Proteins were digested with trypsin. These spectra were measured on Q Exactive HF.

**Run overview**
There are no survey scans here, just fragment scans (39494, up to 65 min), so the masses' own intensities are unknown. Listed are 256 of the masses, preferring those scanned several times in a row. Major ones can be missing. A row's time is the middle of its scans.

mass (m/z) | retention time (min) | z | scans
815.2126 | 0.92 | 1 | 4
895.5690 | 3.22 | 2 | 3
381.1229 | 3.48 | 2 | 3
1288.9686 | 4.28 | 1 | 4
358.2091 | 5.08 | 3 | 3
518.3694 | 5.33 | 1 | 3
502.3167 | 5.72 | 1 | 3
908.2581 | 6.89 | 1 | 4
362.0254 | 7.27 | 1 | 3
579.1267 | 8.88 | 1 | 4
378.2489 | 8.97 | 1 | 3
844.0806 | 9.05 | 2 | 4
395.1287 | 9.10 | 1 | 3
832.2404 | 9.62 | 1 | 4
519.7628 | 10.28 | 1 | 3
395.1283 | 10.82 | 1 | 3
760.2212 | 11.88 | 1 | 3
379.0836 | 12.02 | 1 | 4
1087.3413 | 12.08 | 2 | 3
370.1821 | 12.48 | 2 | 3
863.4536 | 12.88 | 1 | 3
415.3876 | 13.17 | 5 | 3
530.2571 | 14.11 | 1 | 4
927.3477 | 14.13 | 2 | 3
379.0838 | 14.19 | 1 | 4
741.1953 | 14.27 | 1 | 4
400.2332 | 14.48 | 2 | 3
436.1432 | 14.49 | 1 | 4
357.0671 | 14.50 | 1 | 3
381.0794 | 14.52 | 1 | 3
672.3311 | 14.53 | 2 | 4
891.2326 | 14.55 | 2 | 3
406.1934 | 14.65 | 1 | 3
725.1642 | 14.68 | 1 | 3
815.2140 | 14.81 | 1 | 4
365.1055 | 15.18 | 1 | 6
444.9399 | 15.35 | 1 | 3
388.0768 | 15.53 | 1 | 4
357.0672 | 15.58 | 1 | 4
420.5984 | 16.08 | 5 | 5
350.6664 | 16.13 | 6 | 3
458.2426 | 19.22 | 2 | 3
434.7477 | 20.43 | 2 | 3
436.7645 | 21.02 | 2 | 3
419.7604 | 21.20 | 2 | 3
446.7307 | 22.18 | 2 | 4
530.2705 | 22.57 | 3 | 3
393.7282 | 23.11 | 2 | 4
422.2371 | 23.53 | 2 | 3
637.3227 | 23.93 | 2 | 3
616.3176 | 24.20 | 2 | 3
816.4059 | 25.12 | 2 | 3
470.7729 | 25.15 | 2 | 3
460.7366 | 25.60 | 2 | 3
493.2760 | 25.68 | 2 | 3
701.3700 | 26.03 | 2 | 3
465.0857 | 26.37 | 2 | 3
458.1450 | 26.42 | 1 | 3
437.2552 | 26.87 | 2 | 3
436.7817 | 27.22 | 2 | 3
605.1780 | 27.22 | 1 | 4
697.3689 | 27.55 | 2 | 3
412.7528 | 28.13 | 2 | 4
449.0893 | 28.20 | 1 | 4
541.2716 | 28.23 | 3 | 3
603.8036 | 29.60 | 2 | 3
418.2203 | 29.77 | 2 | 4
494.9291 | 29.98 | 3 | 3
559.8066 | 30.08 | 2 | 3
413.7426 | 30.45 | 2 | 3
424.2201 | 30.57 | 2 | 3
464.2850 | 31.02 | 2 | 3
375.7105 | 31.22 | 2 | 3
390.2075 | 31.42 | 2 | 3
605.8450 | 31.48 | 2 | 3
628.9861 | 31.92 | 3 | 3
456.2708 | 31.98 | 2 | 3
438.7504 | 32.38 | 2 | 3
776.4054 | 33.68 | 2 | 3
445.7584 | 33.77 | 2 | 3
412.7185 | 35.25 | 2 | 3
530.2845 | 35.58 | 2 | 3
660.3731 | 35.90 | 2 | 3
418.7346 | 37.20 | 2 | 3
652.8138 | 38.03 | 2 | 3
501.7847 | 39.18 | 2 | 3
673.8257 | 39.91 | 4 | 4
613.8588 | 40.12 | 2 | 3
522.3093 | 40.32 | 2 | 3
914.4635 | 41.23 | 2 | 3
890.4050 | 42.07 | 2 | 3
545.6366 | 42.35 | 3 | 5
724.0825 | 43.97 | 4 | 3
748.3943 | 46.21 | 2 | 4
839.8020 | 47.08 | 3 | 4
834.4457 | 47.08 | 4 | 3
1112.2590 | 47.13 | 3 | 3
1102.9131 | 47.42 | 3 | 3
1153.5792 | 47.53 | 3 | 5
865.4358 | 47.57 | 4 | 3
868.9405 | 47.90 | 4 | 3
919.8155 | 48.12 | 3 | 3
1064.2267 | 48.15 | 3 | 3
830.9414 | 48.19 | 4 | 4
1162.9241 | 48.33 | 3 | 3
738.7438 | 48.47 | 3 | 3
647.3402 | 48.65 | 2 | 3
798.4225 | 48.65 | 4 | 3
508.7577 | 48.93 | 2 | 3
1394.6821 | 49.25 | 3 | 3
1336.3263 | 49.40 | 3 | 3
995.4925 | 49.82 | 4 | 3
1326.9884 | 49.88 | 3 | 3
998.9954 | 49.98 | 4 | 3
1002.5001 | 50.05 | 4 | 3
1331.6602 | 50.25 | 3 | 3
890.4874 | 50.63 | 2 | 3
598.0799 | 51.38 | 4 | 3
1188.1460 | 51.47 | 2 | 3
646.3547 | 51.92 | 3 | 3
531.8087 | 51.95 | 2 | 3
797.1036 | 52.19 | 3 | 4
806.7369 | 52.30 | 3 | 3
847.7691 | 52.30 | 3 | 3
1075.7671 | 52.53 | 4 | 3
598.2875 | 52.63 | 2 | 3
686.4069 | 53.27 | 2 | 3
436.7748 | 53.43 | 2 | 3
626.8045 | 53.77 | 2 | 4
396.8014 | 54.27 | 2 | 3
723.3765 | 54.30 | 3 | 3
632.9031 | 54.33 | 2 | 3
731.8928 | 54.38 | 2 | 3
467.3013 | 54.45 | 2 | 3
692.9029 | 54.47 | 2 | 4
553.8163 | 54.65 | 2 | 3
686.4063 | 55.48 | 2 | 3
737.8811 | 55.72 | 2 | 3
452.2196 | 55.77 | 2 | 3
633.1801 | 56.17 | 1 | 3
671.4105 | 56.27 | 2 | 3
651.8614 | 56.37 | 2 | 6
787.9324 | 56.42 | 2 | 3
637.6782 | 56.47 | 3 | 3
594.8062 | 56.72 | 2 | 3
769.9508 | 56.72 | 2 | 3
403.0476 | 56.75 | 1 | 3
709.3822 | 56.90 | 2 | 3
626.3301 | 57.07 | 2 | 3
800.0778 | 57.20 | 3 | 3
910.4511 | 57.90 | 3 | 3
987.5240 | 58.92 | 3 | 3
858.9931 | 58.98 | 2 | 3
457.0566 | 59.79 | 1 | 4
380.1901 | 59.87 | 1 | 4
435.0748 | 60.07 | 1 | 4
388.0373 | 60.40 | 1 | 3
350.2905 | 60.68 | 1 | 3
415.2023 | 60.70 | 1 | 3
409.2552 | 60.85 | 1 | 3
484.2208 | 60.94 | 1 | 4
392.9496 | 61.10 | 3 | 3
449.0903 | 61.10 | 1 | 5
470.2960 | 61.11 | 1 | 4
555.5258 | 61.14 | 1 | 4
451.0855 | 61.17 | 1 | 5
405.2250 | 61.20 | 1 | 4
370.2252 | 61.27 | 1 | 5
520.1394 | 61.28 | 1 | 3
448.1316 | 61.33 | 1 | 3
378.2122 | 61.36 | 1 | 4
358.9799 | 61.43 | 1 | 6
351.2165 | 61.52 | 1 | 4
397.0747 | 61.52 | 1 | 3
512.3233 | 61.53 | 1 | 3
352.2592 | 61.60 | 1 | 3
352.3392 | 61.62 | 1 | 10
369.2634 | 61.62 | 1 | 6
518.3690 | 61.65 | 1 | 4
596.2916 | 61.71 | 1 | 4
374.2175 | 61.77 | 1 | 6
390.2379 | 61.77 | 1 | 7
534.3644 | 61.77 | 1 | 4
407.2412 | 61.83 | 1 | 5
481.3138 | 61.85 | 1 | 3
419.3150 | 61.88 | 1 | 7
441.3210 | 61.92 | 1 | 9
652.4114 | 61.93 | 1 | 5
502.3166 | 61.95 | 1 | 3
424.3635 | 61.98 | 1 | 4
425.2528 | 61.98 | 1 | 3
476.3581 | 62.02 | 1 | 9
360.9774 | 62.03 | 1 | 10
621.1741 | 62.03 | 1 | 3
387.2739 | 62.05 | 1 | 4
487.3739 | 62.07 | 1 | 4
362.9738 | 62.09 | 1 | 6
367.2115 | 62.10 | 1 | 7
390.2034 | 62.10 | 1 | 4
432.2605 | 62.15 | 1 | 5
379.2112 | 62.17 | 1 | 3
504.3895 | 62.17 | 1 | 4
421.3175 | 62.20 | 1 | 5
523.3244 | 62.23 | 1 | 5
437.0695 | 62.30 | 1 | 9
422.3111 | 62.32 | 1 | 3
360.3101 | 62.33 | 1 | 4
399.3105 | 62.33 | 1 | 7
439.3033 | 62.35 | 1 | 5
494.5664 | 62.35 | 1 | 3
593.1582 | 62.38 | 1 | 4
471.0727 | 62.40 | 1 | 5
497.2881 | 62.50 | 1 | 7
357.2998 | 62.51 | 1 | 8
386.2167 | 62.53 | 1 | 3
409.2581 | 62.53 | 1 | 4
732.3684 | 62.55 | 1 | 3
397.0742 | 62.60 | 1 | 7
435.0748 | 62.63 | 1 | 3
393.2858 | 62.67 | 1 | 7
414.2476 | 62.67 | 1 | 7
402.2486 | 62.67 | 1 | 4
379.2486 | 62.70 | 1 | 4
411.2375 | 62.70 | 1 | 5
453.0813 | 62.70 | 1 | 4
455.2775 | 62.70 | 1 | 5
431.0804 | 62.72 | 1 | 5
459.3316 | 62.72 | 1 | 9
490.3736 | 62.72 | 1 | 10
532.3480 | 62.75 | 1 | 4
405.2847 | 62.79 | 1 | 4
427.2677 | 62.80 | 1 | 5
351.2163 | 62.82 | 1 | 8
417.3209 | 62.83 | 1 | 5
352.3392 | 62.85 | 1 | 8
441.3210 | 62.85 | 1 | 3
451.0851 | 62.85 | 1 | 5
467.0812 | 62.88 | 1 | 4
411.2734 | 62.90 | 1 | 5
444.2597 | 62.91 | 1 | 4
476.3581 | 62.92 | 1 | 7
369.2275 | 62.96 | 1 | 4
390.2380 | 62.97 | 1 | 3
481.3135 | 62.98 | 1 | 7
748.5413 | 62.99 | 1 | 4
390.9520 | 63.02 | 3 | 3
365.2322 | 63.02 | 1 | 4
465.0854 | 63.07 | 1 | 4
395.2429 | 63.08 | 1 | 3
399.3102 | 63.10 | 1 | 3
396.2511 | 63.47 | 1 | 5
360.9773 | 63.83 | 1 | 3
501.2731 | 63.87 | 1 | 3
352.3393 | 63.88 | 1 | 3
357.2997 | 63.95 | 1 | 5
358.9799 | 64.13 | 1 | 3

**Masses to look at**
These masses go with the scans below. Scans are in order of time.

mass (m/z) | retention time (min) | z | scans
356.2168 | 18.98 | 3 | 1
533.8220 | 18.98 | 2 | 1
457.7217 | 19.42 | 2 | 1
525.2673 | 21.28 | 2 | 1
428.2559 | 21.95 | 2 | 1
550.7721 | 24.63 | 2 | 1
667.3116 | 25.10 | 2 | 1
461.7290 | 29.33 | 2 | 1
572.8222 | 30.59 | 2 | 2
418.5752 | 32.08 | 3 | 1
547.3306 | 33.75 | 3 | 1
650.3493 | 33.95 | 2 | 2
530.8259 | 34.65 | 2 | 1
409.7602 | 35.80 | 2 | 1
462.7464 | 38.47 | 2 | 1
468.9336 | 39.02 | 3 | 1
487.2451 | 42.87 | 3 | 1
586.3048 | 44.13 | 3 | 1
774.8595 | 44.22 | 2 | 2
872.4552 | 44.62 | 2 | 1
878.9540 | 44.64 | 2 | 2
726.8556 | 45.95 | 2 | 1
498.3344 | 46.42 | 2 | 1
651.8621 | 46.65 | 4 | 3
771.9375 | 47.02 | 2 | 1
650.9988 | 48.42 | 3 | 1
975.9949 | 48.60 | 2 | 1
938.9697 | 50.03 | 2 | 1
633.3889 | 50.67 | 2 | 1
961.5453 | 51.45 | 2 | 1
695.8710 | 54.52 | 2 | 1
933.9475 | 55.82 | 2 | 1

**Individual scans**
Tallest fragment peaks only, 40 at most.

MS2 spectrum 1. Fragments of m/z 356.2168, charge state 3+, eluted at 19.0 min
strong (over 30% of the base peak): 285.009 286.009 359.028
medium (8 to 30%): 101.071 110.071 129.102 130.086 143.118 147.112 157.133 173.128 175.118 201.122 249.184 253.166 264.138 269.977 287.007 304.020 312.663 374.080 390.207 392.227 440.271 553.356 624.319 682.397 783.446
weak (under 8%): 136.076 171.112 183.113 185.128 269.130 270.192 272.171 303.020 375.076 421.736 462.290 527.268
Best match: LAVTELHKR (99%)
Marked peaks:
110.071  imm. H
157.133  a2
175.118  y1
185.128  b2
392.227  y6 2+
440.271  y3
553.356  y4
682.397  y5
783.446  y6

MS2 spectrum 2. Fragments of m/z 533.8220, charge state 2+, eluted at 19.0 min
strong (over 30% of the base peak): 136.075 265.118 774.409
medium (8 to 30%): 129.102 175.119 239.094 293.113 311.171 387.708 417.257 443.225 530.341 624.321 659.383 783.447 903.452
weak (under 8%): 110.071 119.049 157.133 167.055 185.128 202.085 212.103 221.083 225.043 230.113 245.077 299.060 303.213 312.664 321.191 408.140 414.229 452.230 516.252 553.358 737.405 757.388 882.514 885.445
The same neutral mass as scan 1, at another charge and at about the same time. Recurring here: that scan's b2, y1, y4 and y6.
Best match: LAVTELHKR (90%)
Marked peaks:
110.071  imm. H
157.133  a2
175.119  y1
185.128  b2
303.213  y2
553.358  y4
783.447  y6
882.514  y7
Probably co-isolated: YEDEINKR, charge 2, m/z 533.76; its peaks: b2 293.113, b3 408.140, y3 417.257, y4 530.341, y5 659.383, y6 774.409, y7 903.452

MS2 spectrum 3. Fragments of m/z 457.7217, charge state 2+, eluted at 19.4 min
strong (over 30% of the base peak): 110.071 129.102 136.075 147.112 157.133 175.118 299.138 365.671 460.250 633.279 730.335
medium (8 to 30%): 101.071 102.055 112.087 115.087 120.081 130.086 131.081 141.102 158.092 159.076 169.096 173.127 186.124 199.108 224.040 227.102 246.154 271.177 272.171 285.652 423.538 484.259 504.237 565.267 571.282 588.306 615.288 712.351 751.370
Best match: YYQPTSR (85%)
Marked peaks:
101.071  imm. Q
112.087  imm. R-NH3
136.075  imm. Y
158.092  y1-NH3
175.118  y1
285.652  y5-H2O 2+
299.138  a2
460.250  y4
571.282  y5-NH3
588.306  y5
751.370  y6

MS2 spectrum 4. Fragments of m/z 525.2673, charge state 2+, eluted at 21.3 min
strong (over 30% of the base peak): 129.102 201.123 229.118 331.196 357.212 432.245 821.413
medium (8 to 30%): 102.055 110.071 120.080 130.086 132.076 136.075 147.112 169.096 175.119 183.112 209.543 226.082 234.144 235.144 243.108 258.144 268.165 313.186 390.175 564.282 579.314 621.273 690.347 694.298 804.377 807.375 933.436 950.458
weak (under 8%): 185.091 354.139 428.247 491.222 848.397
Best match: VENQFTPSK (99%)
Marked peaks:
102.055  imm. E
120.080  imm. F
129.102  y1-H2O
130.086  y1-NH3
147.112  y1
185.091  int(PS)
201.123  a2
229.118  b2
234.144  y2
243.108  int(NQ)
313.186  y3-H2O
331.196  y3
390.175  int(NQF)
432.245  y4
491.222  int(NQFT)
579.314  y5
690.347  y6-NH3
821.413  y7
933.436  y8-NH3
950.458  y8

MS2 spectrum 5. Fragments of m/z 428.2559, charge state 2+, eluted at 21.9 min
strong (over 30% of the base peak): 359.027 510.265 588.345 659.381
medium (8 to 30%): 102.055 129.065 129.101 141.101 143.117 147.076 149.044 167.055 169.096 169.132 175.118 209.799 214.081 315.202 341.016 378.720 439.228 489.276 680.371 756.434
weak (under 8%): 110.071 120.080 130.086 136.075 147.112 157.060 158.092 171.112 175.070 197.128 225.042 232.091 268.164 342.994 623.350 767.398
Best match: VPAVTVNR (99%)
Marked peaks:
158.092  y1-NH3
169.132  a2
175.118  y1
197.128  b2
268.164  b3
378.720  y7 2+
489.276  y4
588.345  y5
659.381  y6
756.434  y7
Probably co-isolated: SSGLATYR, charge 2, m/z 427.72; its peaks: b2 175.070, b3 232.091, y3 439.228, y4 510.265, y5 623.350, y6 680.371, y7 767.398

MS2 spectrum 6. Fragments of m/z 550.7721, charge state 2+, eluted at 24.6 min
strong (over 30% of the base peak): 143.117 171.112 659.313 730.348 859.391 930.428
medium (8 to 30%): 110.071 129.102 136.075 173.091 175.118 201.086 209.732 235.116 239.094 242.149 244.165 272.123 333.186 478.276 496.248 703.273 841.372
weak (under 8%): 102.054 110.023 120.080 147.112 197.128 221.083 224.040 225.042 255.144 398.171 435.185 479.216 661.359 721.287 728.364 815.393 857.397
Best match: AVAEAYYASR (99%)
Marked peaks:
102.054  imm. E
136.075  imm. Y
143.117  a2
171.112  b2
173.091  int(AE-CO)
175.118  y1
201.086  int(AE)
242.149  b3
272.123  int(AEA)
333.186  y3
398.171  int(AYY)
435.185  int(AEAY)
496.248  y4
659.313  y5
730.348  y6
859.391  y7
930.428  y8

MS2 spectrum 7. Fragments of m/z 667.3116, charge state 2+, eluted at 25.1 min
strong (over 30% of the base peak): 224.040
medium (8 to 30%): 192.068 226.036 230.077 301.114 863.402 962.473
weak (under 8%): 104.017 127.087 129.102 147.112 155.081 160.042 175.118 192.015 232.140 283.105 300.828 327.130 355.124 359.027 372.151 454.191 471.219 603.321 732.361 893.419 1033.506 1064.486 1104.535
Best match: DNAAVMEGSQVGR (99%)
Marked peaks:
175.118  y1
230.077  b2
232.140  y2
283.105  b3-H2O
301.114  b3
355.124  b4-NH3
372.151  b4
454.191  b5-NH3
471.219  b5
603.321  y6
732.361  y7
863.402  y8
962.473  y9
1033.506  y10
1104.535  y11

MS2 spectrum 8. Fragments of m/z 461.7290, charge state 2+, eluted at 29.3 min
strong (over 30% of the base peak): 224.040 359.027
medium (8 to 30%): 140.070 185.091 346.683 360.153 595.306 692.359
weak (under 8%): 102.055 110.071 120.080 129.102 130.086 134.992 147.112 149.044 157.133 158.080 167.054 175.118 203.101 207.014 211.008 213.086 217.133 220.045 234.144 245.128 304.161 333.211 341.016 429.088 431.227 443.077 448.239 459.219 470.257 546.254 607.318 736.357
Best match: ETPFDVSK (99%)
Marked peaks:
102.055  a1
120.080  imm. F
129.102  y1-H2O
130.086  y1-NH3
147.112  y1
203.101  a2
213.086  b2-H2O
234.144  y2
333.211  y3
346.683  y6 2+
360.153  int(PFD)
448.239  y4
459.219  int(PFDV)
546.254  int(PFDVS)
595.306  y5
692.359  y6

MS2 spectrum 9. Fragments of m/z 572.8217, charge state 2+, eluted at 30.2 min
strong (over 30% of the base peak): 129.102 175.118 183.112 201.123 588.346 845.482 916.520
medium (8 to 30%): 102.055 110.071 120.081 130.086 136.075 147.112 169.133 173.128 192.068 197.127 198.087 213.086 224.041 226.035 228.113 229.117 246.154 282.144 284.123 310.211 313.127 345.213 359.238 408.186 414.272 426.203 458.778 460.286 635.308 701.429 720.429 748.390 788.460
Best match: EVAGSIQTLAR (99%)
Marked peaks:
102.055  a1
175.118  y1
201.123  a2
229.117  b2
246.154  y2
282.144  b3-H2O
359.238  y3
460.286  y4
588.346  y5
701.429  y6
788.460  y7
845.482  y8
916.520  y9

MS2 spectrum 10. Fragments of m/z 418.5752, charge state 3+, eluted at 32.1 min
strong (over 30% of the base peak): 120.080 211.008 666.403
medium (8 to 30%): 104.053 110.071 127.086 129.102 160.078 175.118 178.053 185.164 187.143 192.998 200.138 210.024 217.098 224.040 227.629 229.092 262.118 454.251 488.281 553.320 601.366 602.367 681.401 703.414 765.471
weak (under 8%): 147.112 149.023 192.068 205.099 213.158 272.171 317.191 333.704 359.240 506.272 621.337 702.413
Best match: FNNLVLVHAAR (99%)
Marked peaks:
110.071  imm. H
120.080  imm. F
175.118  y1
185.164  int(LV-CO)
213.158  int(LV)
227.629  y4 2+
229.092  int(NN)
262.118  b2
317.191  y3
333.704  y6 2+
454.251  y4
553.320  y5
666.403  y6
765.471  y7

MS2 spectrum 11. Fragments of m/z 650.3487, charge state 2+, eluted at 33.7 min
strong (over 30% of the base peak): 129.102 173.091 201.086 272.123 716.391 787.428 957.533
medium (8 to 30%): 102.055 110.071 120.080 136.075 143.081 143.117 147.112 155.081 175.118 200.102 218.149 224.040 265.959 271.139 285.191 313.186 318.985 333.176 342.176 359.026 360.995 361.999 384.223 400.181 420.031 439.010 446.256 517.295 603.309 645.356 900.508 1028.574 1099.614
Best match: AEAAGIAAQALDAK (99%)
Marked peaks:
102.055  imm. E
129.102  y1-H2O
143.081  int(AA)
147.112  y1
173.091  a2
200.102  int(AQ)
201.086  b2
218.149  y2
271.139  int(AAQ)
272.123  b3
313.186  int(QAL)
333.176  y3
342.176  int(AAQA)
384.223  int(IAAQ)
400.181  b5
446.256  y4
517.295  y5
645.356  y6
716.391  y7
787.428  y8
900.508  y9
957.533  y10
1028.574  y11
1099.614  y12

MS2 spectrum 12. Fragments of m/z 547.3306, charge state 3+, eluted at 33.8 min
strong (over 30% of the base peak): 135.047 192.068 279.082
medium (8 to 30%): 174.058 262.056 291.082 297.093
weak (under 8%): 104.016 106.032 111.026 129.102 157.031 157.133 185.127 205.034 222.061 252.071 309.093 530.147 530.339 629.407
Best match: ALLLKEDDIVINRK (60%)
Marked peaks:
129.102  y1-H2O
157.133  a2
185.127  b2
530.339  y4
629.407  y5

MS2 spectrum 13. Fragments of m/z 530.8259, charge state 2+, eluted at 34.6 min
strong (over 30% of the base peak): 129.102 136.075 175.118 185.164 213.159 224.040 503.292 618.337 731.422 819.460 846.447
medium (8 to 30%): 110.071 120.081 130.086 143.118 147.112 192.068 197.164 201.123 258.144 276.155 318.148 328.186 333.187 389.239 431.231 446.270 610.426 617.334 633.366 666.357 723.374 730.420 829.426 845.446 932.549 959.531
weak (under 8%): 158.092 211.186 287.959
Best match: KISVMLLEK (90%)
Marked peaks:
129.102  y1-H2O
130.086  y1-NH3
147.112  y1
258.144  y2-H2O
276.155  y2
389.239  y3
633.366  y5
819.460  y7
932.549  y8
Probably co-isolated: VLDLNGGTLR, charge 2, m/z 529.30; its peaks: y1 175.118, b2 213.159, b3 328.186, y4 446.270, y5 503.292, y6 617.334, y7 730.420, y8 845.446

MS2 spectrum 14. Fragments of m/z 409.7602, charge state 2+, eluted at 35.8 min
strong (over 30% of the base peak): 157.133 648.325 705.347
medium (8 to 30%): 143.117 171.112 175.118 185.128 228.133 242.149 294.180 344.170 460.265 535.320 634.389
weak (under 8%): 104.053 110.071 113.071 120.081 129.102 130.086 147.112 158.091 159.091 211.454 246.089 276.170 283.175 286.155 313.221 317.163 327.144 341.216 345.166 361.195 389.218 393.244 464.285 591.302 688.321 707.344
Best match: AIVAAVFK (99%)
Marked peaks:
120.081  imm. F
129.102  y1-H2O
130.086  y1-NH3
147.112  y1
157.133  a2
185.128  b2
242.149  int(VAA)
276.170  y2-H2O
294.180  y2
341.216  int(VAAV)
389.218  int(AAVF)
393.244  y3
464.285  y4
535.320  y5
634.389  y6
Probably co-isolated: LGGMVWR, charge 2, m/z 409.72; its peaks: b2 171.112, y1 175.118, b3 228.133, y2 361.195, y3 460.265, y4 591.302, y5 648.325, y6 705.347

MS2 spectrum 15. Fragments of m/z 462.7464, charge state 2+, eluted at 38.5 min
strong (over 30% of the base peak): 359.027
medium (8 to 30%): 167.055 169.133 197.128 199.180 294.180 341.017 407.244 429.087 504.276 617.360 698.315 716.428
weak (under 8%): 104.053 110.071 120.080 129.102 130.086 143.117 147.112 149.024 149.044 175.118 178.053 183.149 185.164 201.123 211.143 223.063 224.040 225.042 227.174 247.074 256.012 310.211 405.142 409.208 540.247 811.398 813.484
Best match: ILSAMDFK (99%)
Marked peaks:
104.053  imm. M
120.080  imm. F
129.102  y1-H2O
130.086  y1-NH3
147.112  y1
199.180  a2
227.174  b2
294.180  y2
405.142  int(SAMD)
409.208  y3
540.247  y4
698.315  y6
811.398  y7

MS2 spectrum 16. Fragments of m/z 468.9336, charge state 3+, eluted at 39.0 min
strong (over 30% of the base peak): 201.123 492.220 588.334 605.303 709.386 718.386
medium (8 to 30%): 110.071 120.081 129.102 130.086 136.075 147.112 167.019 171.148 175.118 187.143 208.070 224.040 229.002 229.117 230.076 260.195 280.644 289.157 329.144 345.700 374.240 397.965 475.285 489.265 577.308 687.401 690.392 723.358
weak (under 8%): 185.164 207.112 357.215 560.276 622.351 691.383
Best match: GYRDILVVDNLK (99%)
Marked peaks:
129.102  y1-H2O
130.086  y1-NH3
136.075  imm. Y
147.112  y1
260.195  y2
329.144  int(VDN)
357.215  y3-NH3
374.240  y3
489.265  y4
492.220  b4
577.308  a5
588.334  y5
605.303  b5
687.401  y6
690.392  a6
718.386  b6

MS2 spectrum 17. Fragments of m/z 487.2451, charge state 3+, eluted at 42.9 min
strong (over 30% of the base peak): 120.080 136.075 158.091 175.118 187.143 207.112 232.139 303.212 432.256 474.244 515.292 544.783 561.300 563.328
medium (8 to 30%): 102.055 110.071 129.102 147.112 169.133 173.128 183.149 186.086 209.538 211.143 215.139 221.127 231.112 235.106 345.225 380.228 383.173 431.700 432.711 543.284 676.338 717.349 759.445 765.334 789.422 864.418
Best match: AYFTIFSDPDKR (99%)
Marked peaks:
120.080  imm. F
136.075  imm. Y
158.091  y1-NH3
175.118  y1
187.143  int(TI-CO)
207.112  a2
215.139  int(TI)
235.106  b2
303.212  y2
432.711  y7 2+
515.292  y4
717.349  y6
864.418  y7
Probably co-isolated: FSHQHQPLLVSLESLGR, charge 4, m/z 487.77; its peaks: y2 232.139, y3 345.225, y4 432.256, y5 561.300, b6 765.334

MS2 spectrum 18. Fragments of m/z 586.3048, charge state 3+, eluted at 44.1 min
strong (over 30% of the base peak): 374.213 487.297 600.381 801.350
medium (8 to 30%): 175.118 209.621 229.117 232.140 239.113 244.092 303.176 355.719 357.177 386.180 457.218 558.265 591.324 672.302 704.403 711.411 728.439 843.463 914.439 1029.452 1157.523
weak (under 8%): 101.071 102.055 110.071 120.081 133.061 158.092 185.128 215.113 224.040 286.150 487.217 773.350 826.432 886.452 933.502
Best match: THFATGGELDQLLAAGR (99%)
Marked peaks:
101.071  imm. Q
102.055  imm. E
110.071  imm. H
120.081  imm. F
158.092  y1-NH3
175.118  y1
185.128  int(LA)
215.113  y2-NH3
229.117  int(LD)
232.140  y2
239.113  b2
244.092  int(DQ)
286.150  y3-NH3
303.176  y3
357.177  int(LDQ)
374.213  y4
386.180  b3
457.218  b4
487.297  y5
558.265  b5
600.381  y6
672.302  b7
711.411  y7-NH3
728.439  y7
773.350  a8
801.350  b8
826.432  y8-NH3
843.463  y8
914.439  b9
1029.452  b10
1157.523  b11

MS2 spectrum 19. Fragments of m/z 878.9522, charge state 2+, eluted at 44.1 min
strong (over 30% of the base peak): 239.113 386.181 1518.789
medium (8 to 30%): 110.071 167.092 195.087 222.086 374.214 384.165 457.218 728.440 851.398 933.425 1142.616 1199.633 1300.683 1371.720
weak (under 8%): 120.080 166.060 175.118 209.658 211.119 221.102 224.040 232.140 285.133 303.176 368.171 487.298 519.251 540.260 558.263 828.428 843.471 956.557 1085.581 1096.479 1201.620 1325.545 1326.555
Same neutral mass as scan 18, at another charge and at about the same time. The peaks in common include scan 18's b5, y1, y2, y3, y4, y5, y7 and y8.
Best match: THFATGGELDQLLAAGR (99%)
Marked peaks:
110.071  imm. H
120.080  imm. F
175.118  y1
211.119  a2
221.102  b2-H2O
232.140  y2
239.113  b2
285.133  int(HF)
303.176  y3
368.171  b3-H2O
374.214  y4
386.181  b3
457.218  b4
487.298  y5
540.260  b5-H2O
558.263  b5
728.440  y7
828.428  y16 2+
843.471  y8
956.557  y9
1085.581  y10
1142.616  y11
1199.633  y12
1300.683  y13
1371.720  y14
1518.789  y15

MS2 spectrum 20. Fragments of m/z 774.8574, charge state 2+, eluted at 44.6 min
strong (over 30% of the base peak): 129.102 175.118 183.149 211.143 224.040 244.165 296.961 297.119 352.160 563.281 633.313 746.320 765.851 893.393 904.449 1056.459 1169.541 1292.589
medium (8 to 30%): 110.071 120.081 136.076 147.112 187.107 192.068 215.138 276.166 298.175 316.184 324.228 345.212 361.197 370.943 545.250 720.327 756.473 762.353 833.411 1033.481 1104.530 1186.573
Best match: QQGMAEALTEEWR (99%)
Marked peaks:
175.118  y1
297.119  b3-NH3
361.197  y2
720.327  y5
765.851  prec-H2O 2+
833.411  y6
904.449  y7
1033.481  y8
1104.530  y9
1292.589  y11

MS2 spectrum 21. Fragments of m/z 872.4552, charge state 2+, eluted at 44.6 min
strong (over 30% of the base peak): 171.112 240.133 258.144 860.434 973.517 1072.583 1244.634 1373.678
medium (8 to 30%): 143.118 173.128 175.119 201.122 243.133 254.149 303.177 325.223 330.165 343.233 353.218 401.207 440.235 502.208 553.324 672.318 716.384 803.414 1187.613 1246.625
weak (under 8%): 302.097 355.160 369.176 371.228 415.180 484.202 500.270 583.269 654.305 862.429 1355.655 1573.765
Best match: VASLEGDVLGSYLHGAR (99%)
Marked peaks:
143.118  a2
171.112  b2
173.128  int(SL-CO)
175.119  y1
201.122  int(SL)
240.133  b3-H2O
243.133  int(LE)
258.144  b3
302.097  int(EGD)
303.177  y3
330.165  int(SLE)
343.233  a4
353.218  b4-H2O
371.228  b4
415.180  int(LEGD)
440.235  y4
500.270  b5
553.324  y5
654.305  b7-H2O
672.318  b7
716.384  y6
803.414  y7
860.434  y8
973.517  y9
1072.583  y10
1187.613  y11
1244.634  y12
1355.655  y13-H2O
1373.678  y13

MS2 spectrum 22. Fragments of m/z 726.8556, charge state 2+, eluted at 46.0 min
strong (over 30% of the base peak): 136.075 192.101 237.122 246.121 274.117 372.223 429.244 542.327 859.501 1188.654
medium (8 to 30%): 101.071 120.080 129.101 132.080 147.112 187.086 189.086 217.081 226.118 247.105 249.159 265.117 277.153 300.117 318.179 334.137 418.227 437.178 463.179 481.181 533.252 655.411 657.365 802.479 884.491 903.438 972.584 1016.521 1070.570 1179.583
Best match: SWYLEQLDAAEK (99%)
Marked peaks:
101.071  imm. Q
129.101  y1-H2O
136.075  imm. Y
147.112  y1
246.121  a2
274.117  b2
418.227  y4
437.178  b3
533.252  y5
903.438  y8
1016.521  y9
1179.583  y10
Probably co-isolated: YTSEIGFIIGPQK, charge 2, m/z 726.89; its peaks: b2 265.117, y3 372.223, y4 429.244, y5 542.327, y6 655.411, y7 802.479, y8 859.501, y9 972.584, y11 1188.654

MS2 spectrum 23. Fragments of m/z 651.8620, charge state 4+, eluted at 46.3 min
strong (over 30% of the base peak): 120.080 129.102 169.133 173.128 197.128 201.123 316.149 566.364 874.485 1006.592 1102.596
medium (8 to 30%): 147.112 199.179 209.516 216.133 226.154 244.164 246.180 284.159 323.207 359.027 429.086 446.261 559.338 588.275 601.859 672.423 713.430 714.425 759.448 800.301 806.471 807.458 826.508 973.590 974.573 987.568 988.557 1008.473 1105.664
Best match: SLDLDSIIDAVRVQYELIAQKSK (60%)
Marked peaks:
129.102  y1-H2O
147.112  y1
173.128  a2
201.123  b2
216.133  y2-H2O
316.149  b3
874.485  y15 2+
987.568  y17 2+

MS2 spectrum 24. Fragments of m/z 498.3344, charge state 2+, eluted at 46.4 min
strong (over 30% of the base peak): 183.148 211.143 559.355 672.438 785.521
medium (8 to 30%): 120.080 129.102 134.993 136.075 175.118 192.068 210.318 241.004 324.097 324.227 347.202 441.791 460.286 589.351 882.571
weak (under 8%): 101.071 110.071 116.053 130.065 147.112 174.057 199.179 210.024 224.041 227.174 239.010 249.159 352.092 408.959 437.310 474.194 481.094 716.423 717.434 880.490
Best match: LPILVLTAR (99%)
Marked peaks:
175.118  y1
183.148  a2
199.179  int(IL-CO)
211.143  b2
227.174  int(IL)
324.227  b3
347.202  y3
437.310  b4
441.791  y8 2+
460.286  y4
559.355  y5
672.438  y6
785.521  y7
882.571  y8

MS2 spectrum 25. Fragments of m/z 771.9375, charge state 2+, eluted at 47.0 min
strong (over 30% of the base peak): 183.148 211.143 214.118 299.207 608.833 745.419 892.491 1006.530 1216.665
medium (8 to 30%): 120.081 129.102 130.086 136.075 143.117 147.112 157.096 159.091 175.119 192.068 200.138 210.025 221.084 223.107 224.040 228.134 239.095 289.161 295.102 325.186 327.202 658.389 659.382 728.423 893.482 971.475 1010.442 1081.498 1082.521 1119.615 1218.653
Best match: VGGLPLNFSGQNLVK (99%)
Marked peaks:
120.081  imm. F
129.102  a2
130.086  y1-NH3
147.112  y1
157.096  b2
183.148  int(LP-CO)
200.138  int(LN-CO)
211.143  int(LP)
214.118  b3
228.134  int(LN)
299.207  a4
325.186  int(PLN)
327.202  b4
608.833  y11 2+
658.389  y6
745.419  y7
892.491  y8
1006.530  y9
1119.615  y10
1216.665  y11

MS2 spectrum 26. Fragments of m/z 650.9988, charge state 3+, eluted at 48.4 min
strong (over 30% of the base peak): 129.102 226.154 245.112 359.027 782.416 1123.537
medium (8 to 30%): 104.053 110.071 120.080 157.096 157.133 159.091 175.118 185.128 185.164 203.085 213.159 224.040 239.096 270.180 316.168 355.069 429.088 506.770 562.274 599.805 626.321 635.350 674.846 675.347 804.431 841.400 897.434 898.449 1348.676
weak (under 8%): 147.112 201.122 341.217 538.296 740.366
Best match: GVLAMMPKPEDFPYTVR (99%)
Marked peaks:
104.053  imm. M
120.080  imm. F
129.102  a2
157.096  b2
157.133  int(LA-CO)
175.118  y1
185.128  int(LA)
185.164  int(VL-CO)
201.122  int(TV)
203.085  int(AM)
213.159  int(VL)
226.154  int(PK)
270.180  b3
316.168  int(LAM)
341.217  b4
538.296  y4
562.274  y9 2+
626.321  y10 2+
635.350  y5
674.846  y11 2+
675.347  y11 2+ 13C
740.366  y12 2+
782.416  y6
841.400  y14 2+
897.434  y7
1123.537  y9
1348.676  y11

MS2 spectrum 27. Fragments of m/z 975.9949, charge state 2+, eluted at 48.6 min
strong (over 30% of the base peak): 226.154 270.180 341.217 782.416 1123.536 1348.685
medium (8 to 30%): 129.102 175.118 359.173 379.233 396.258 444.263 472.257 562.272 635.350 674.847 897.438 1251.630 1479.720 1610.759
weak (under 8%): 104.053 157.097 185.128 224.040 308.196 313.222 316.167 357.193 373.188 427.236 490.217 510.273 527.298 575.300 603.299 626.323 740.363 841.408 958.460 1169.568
The same neutral mass as scan 26, in a different charge state and at about the same time. The peaks in common include that scan's y7, y9, y9 2+, y10 2+, y11, y11 2+, y12 2+ and y14 2+.
Best match: GVLAMMPKPEDFPYTVR (99%)
Marked peaks:
104.053  imm. M
129.102  a2
157.097  b2
175.118  y1
185.128  int(LA)
226.154  int(PK)
270.180  b3
313.222  a4
316.167  int(LAM)
341.217  b4
357.193  int(MPK)
444.263  a5
472.257  b5
562.272  y9 2+
575.300  a6
603.299  b6
626.323  y10 2+
635.350  y5
674.847  y11 2+
740.363  y12 2+
782.416  y6
841.408  y14 2+
897.438  y7
1123.536  y9
1169.568  b11
1251.630  y10
1348.685  y11
1479.720  y12
1610.759  y13

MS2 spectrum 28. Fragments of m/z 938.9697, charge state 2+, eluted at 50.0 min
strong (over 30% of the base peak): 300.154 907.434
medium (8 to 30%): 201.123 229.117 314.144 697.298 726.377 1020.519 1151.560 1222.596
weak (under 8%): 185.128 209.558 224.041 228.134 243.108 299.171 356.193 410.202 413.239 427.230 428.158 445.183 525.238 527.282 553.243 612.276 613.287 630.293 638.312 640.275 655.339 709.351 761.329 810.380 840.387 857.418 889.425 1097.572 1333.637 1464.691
Best match: DLALNQAMIPLGSC[+71.0371]TMK (90%)
Marked peaks:
185.128  int(LA)
201.123  a2
228.134  int(LN)
229.117  b2
243.108  int(NQ)
299.171  int(ALN)
300.154  b3
314.144  int(NQA)
356.193  int(LNQ)
413.239  b4
427.230  int(ALNQ)
445.183  int(NQAM)
527.282  b5
553.243  y4
630.293  int(PLGSC[+71.0371]T)
638.312  b6-NH3
640.275  y5
655.339  b6
697.298  y6
709.351  b7-NH3
726.377  b7
810.380  y7
840.387  b8-NH3
857.418  b8
889.425  y8-H2O
907.434  y8
1020.519  y9
1151.560  y10
1222.596  y11
1333.637  y12-NH3
1464.691  y13

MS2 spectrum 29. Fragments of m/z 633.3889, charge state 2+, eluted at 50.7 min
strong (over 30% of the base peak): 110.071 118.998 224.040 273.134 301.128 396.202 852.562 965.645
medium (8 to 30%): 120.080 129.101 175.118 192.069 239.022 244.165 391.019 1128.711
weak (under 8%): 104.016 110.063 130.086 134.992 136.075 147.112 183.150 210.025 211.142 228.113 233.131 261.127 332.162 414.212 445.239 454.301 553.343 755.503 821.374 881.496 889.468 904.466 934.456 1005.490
Best match: HYLPLIQLLR (99%)
Marked peaks:
110.071  imm. H
136.075  imm. Y
175.118  y1
183.150  int(LP-CO)
211.142  int(LP)
273.134  a2
301.128  b2
396.202  b3-H2O
414.212  b3
755.503  y6
852.562  y7
965.645  y8
1128.711  y9

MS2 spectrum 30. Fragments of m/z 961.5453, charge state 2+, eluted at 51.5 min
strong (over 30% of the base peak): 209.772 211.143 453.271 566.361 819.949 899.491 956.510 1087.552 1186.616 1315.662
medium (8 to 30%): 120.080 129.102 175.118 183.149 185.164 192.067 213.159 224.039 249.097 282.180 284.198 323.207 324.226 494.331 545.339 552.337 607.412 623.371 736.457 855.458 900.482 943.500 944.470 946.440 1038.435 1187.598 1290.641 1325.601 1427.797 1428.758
Best match: LVAPLIEVMGPAADELKR (99%)
Marked peaks:
175.118  y1
183.149  int(PL-CO)
185.164  a2
211.143  int(PL)
213.159  b2
282.180  int(APL)
284.198  b3
324.226  int(PLI)
453.271  int(PLIE)
494.331  b5
545.339  y4
552.337  int(PLIEV)
607.412  b6
736.457  b7
819.949  y15 2+
855.458  y16 2+
899.491  y8
956.510  y9
1087.552  y10
1186.616  y11
1315.662  y12
1428.758  y13

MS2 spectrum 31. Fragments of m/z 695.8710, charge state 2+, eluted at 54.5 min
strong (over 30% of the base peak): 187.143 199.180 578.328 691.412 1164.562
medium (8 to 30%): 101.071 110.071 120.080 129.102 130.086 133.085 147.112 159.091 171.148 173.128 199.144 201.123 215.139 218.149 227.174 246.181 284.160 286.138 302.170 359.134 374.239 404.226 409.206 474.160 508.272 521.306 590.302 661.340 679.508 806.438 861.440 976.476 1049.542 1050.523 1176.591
Best match: ILDGWDIGFGAVK (99%)
Marked peaks:
120.080  imm. F
129.102  y1-H2O
130.086  y1-NH3
147.112  y1
159.091  imm. W
199.180  a2
227.174  b2
246.181  y2
286.138  int(LDG)
359.134  int(DGW)
374.239  y4
474.160  int(DGWD)
521.306  y5
578.328  y6
691.412  y7
806.438  y8
1049.542  y10
1164.562  y11

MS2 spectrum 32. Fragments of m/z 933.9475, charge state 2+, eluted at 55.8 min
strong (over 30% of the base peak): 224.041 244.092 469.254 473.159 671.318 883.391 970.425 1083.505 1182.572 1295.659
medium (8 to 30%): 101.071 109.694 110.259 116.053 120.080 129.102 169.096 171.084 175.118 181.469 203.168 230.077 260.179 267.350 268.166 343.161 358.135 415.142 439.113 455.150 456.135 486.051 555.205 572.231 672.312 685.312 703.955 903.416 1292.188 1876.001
Best match: DNQDVLVLSPDSDFFR (99%)
Marked peaks:
101.071  imm. Q
120.080  imm. F
175.118  y1
230.077  b2
244.092  int(QD)
343.161  int(QDV)
358.135  b3
415.142  int(PDSD)
455.150  b4-H2O
456.135  b4-NH3
469.254  y3
473.159  b4
555.205  b5-NH3
572.231  b5
671.318  y5
685.312  b6
883.391  y7
970.425  y8
1083.505  y9
1182.572  y10
1295.659  y11

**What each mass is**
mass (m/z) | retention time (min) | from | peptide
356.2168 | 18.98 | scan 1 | LAVTELHKR
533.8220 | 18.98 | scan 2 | LAVTELHKR
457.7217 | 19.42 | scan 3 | YYQPTSR
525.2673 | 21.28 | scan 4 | VENQFTPSK
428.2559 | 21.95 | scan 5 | VPAVTVNR
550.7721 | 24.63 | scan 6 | AVAEAYYASR
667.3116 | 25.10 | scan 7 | DNAAVMEGSQVGR
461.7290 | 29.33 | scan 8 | ETPFDVSK
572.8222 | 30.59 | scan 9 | EVAGSIQTLAR
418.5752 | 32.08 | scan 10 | FNNLVLVHAAR
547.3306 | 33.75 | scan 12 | ALLLKEDDIVINRK (uncertain)
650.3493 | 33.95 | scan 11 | AEAAGIAAQALDAK
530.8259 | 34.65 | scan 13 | KISVMLLEK
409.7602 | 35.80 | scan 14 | AIVAAVFK
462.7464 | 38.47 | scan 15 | ILSAMDFK
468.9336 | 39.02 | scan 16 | GYRDILVVDNLK
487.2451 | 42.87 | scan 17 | AYFTIFSDPDKR
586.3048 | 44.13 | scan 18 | THFATGGELDQLLAAGR
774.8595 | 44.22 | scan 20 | QQGMAEALTEEWR
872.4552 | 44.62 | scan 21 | VASLEGDVLGSYLHGAR
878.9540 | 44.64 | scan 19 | THFATGGELDQLLAAGR
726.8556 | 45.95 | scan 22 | SWYLEQLDAAEK
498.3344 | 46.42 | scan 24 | LPILVLTAR
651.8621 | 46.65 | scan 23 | SLDLDSIIDAVRVQYELIAQKSK (uncertain)
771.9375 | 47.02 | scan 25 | VGGLPLNFSGQNLVK
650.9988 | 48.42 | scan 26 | GVLAMMPKPEDFPYTVR
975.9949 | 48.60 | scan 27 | GVLAMMPKPEDFPYTVR
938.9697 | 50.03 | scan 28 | DLALNQAMIPLGSC[+71.0371]TMK
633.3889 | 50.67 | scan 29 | HYLPLIQLLR
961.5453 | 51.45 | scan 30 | LVAPLIEVMGPAADELKR
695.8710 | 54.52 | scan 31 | ILDGWDIGFGAVK
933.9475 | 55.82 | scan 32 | DNQDVLVLSPDSDFFR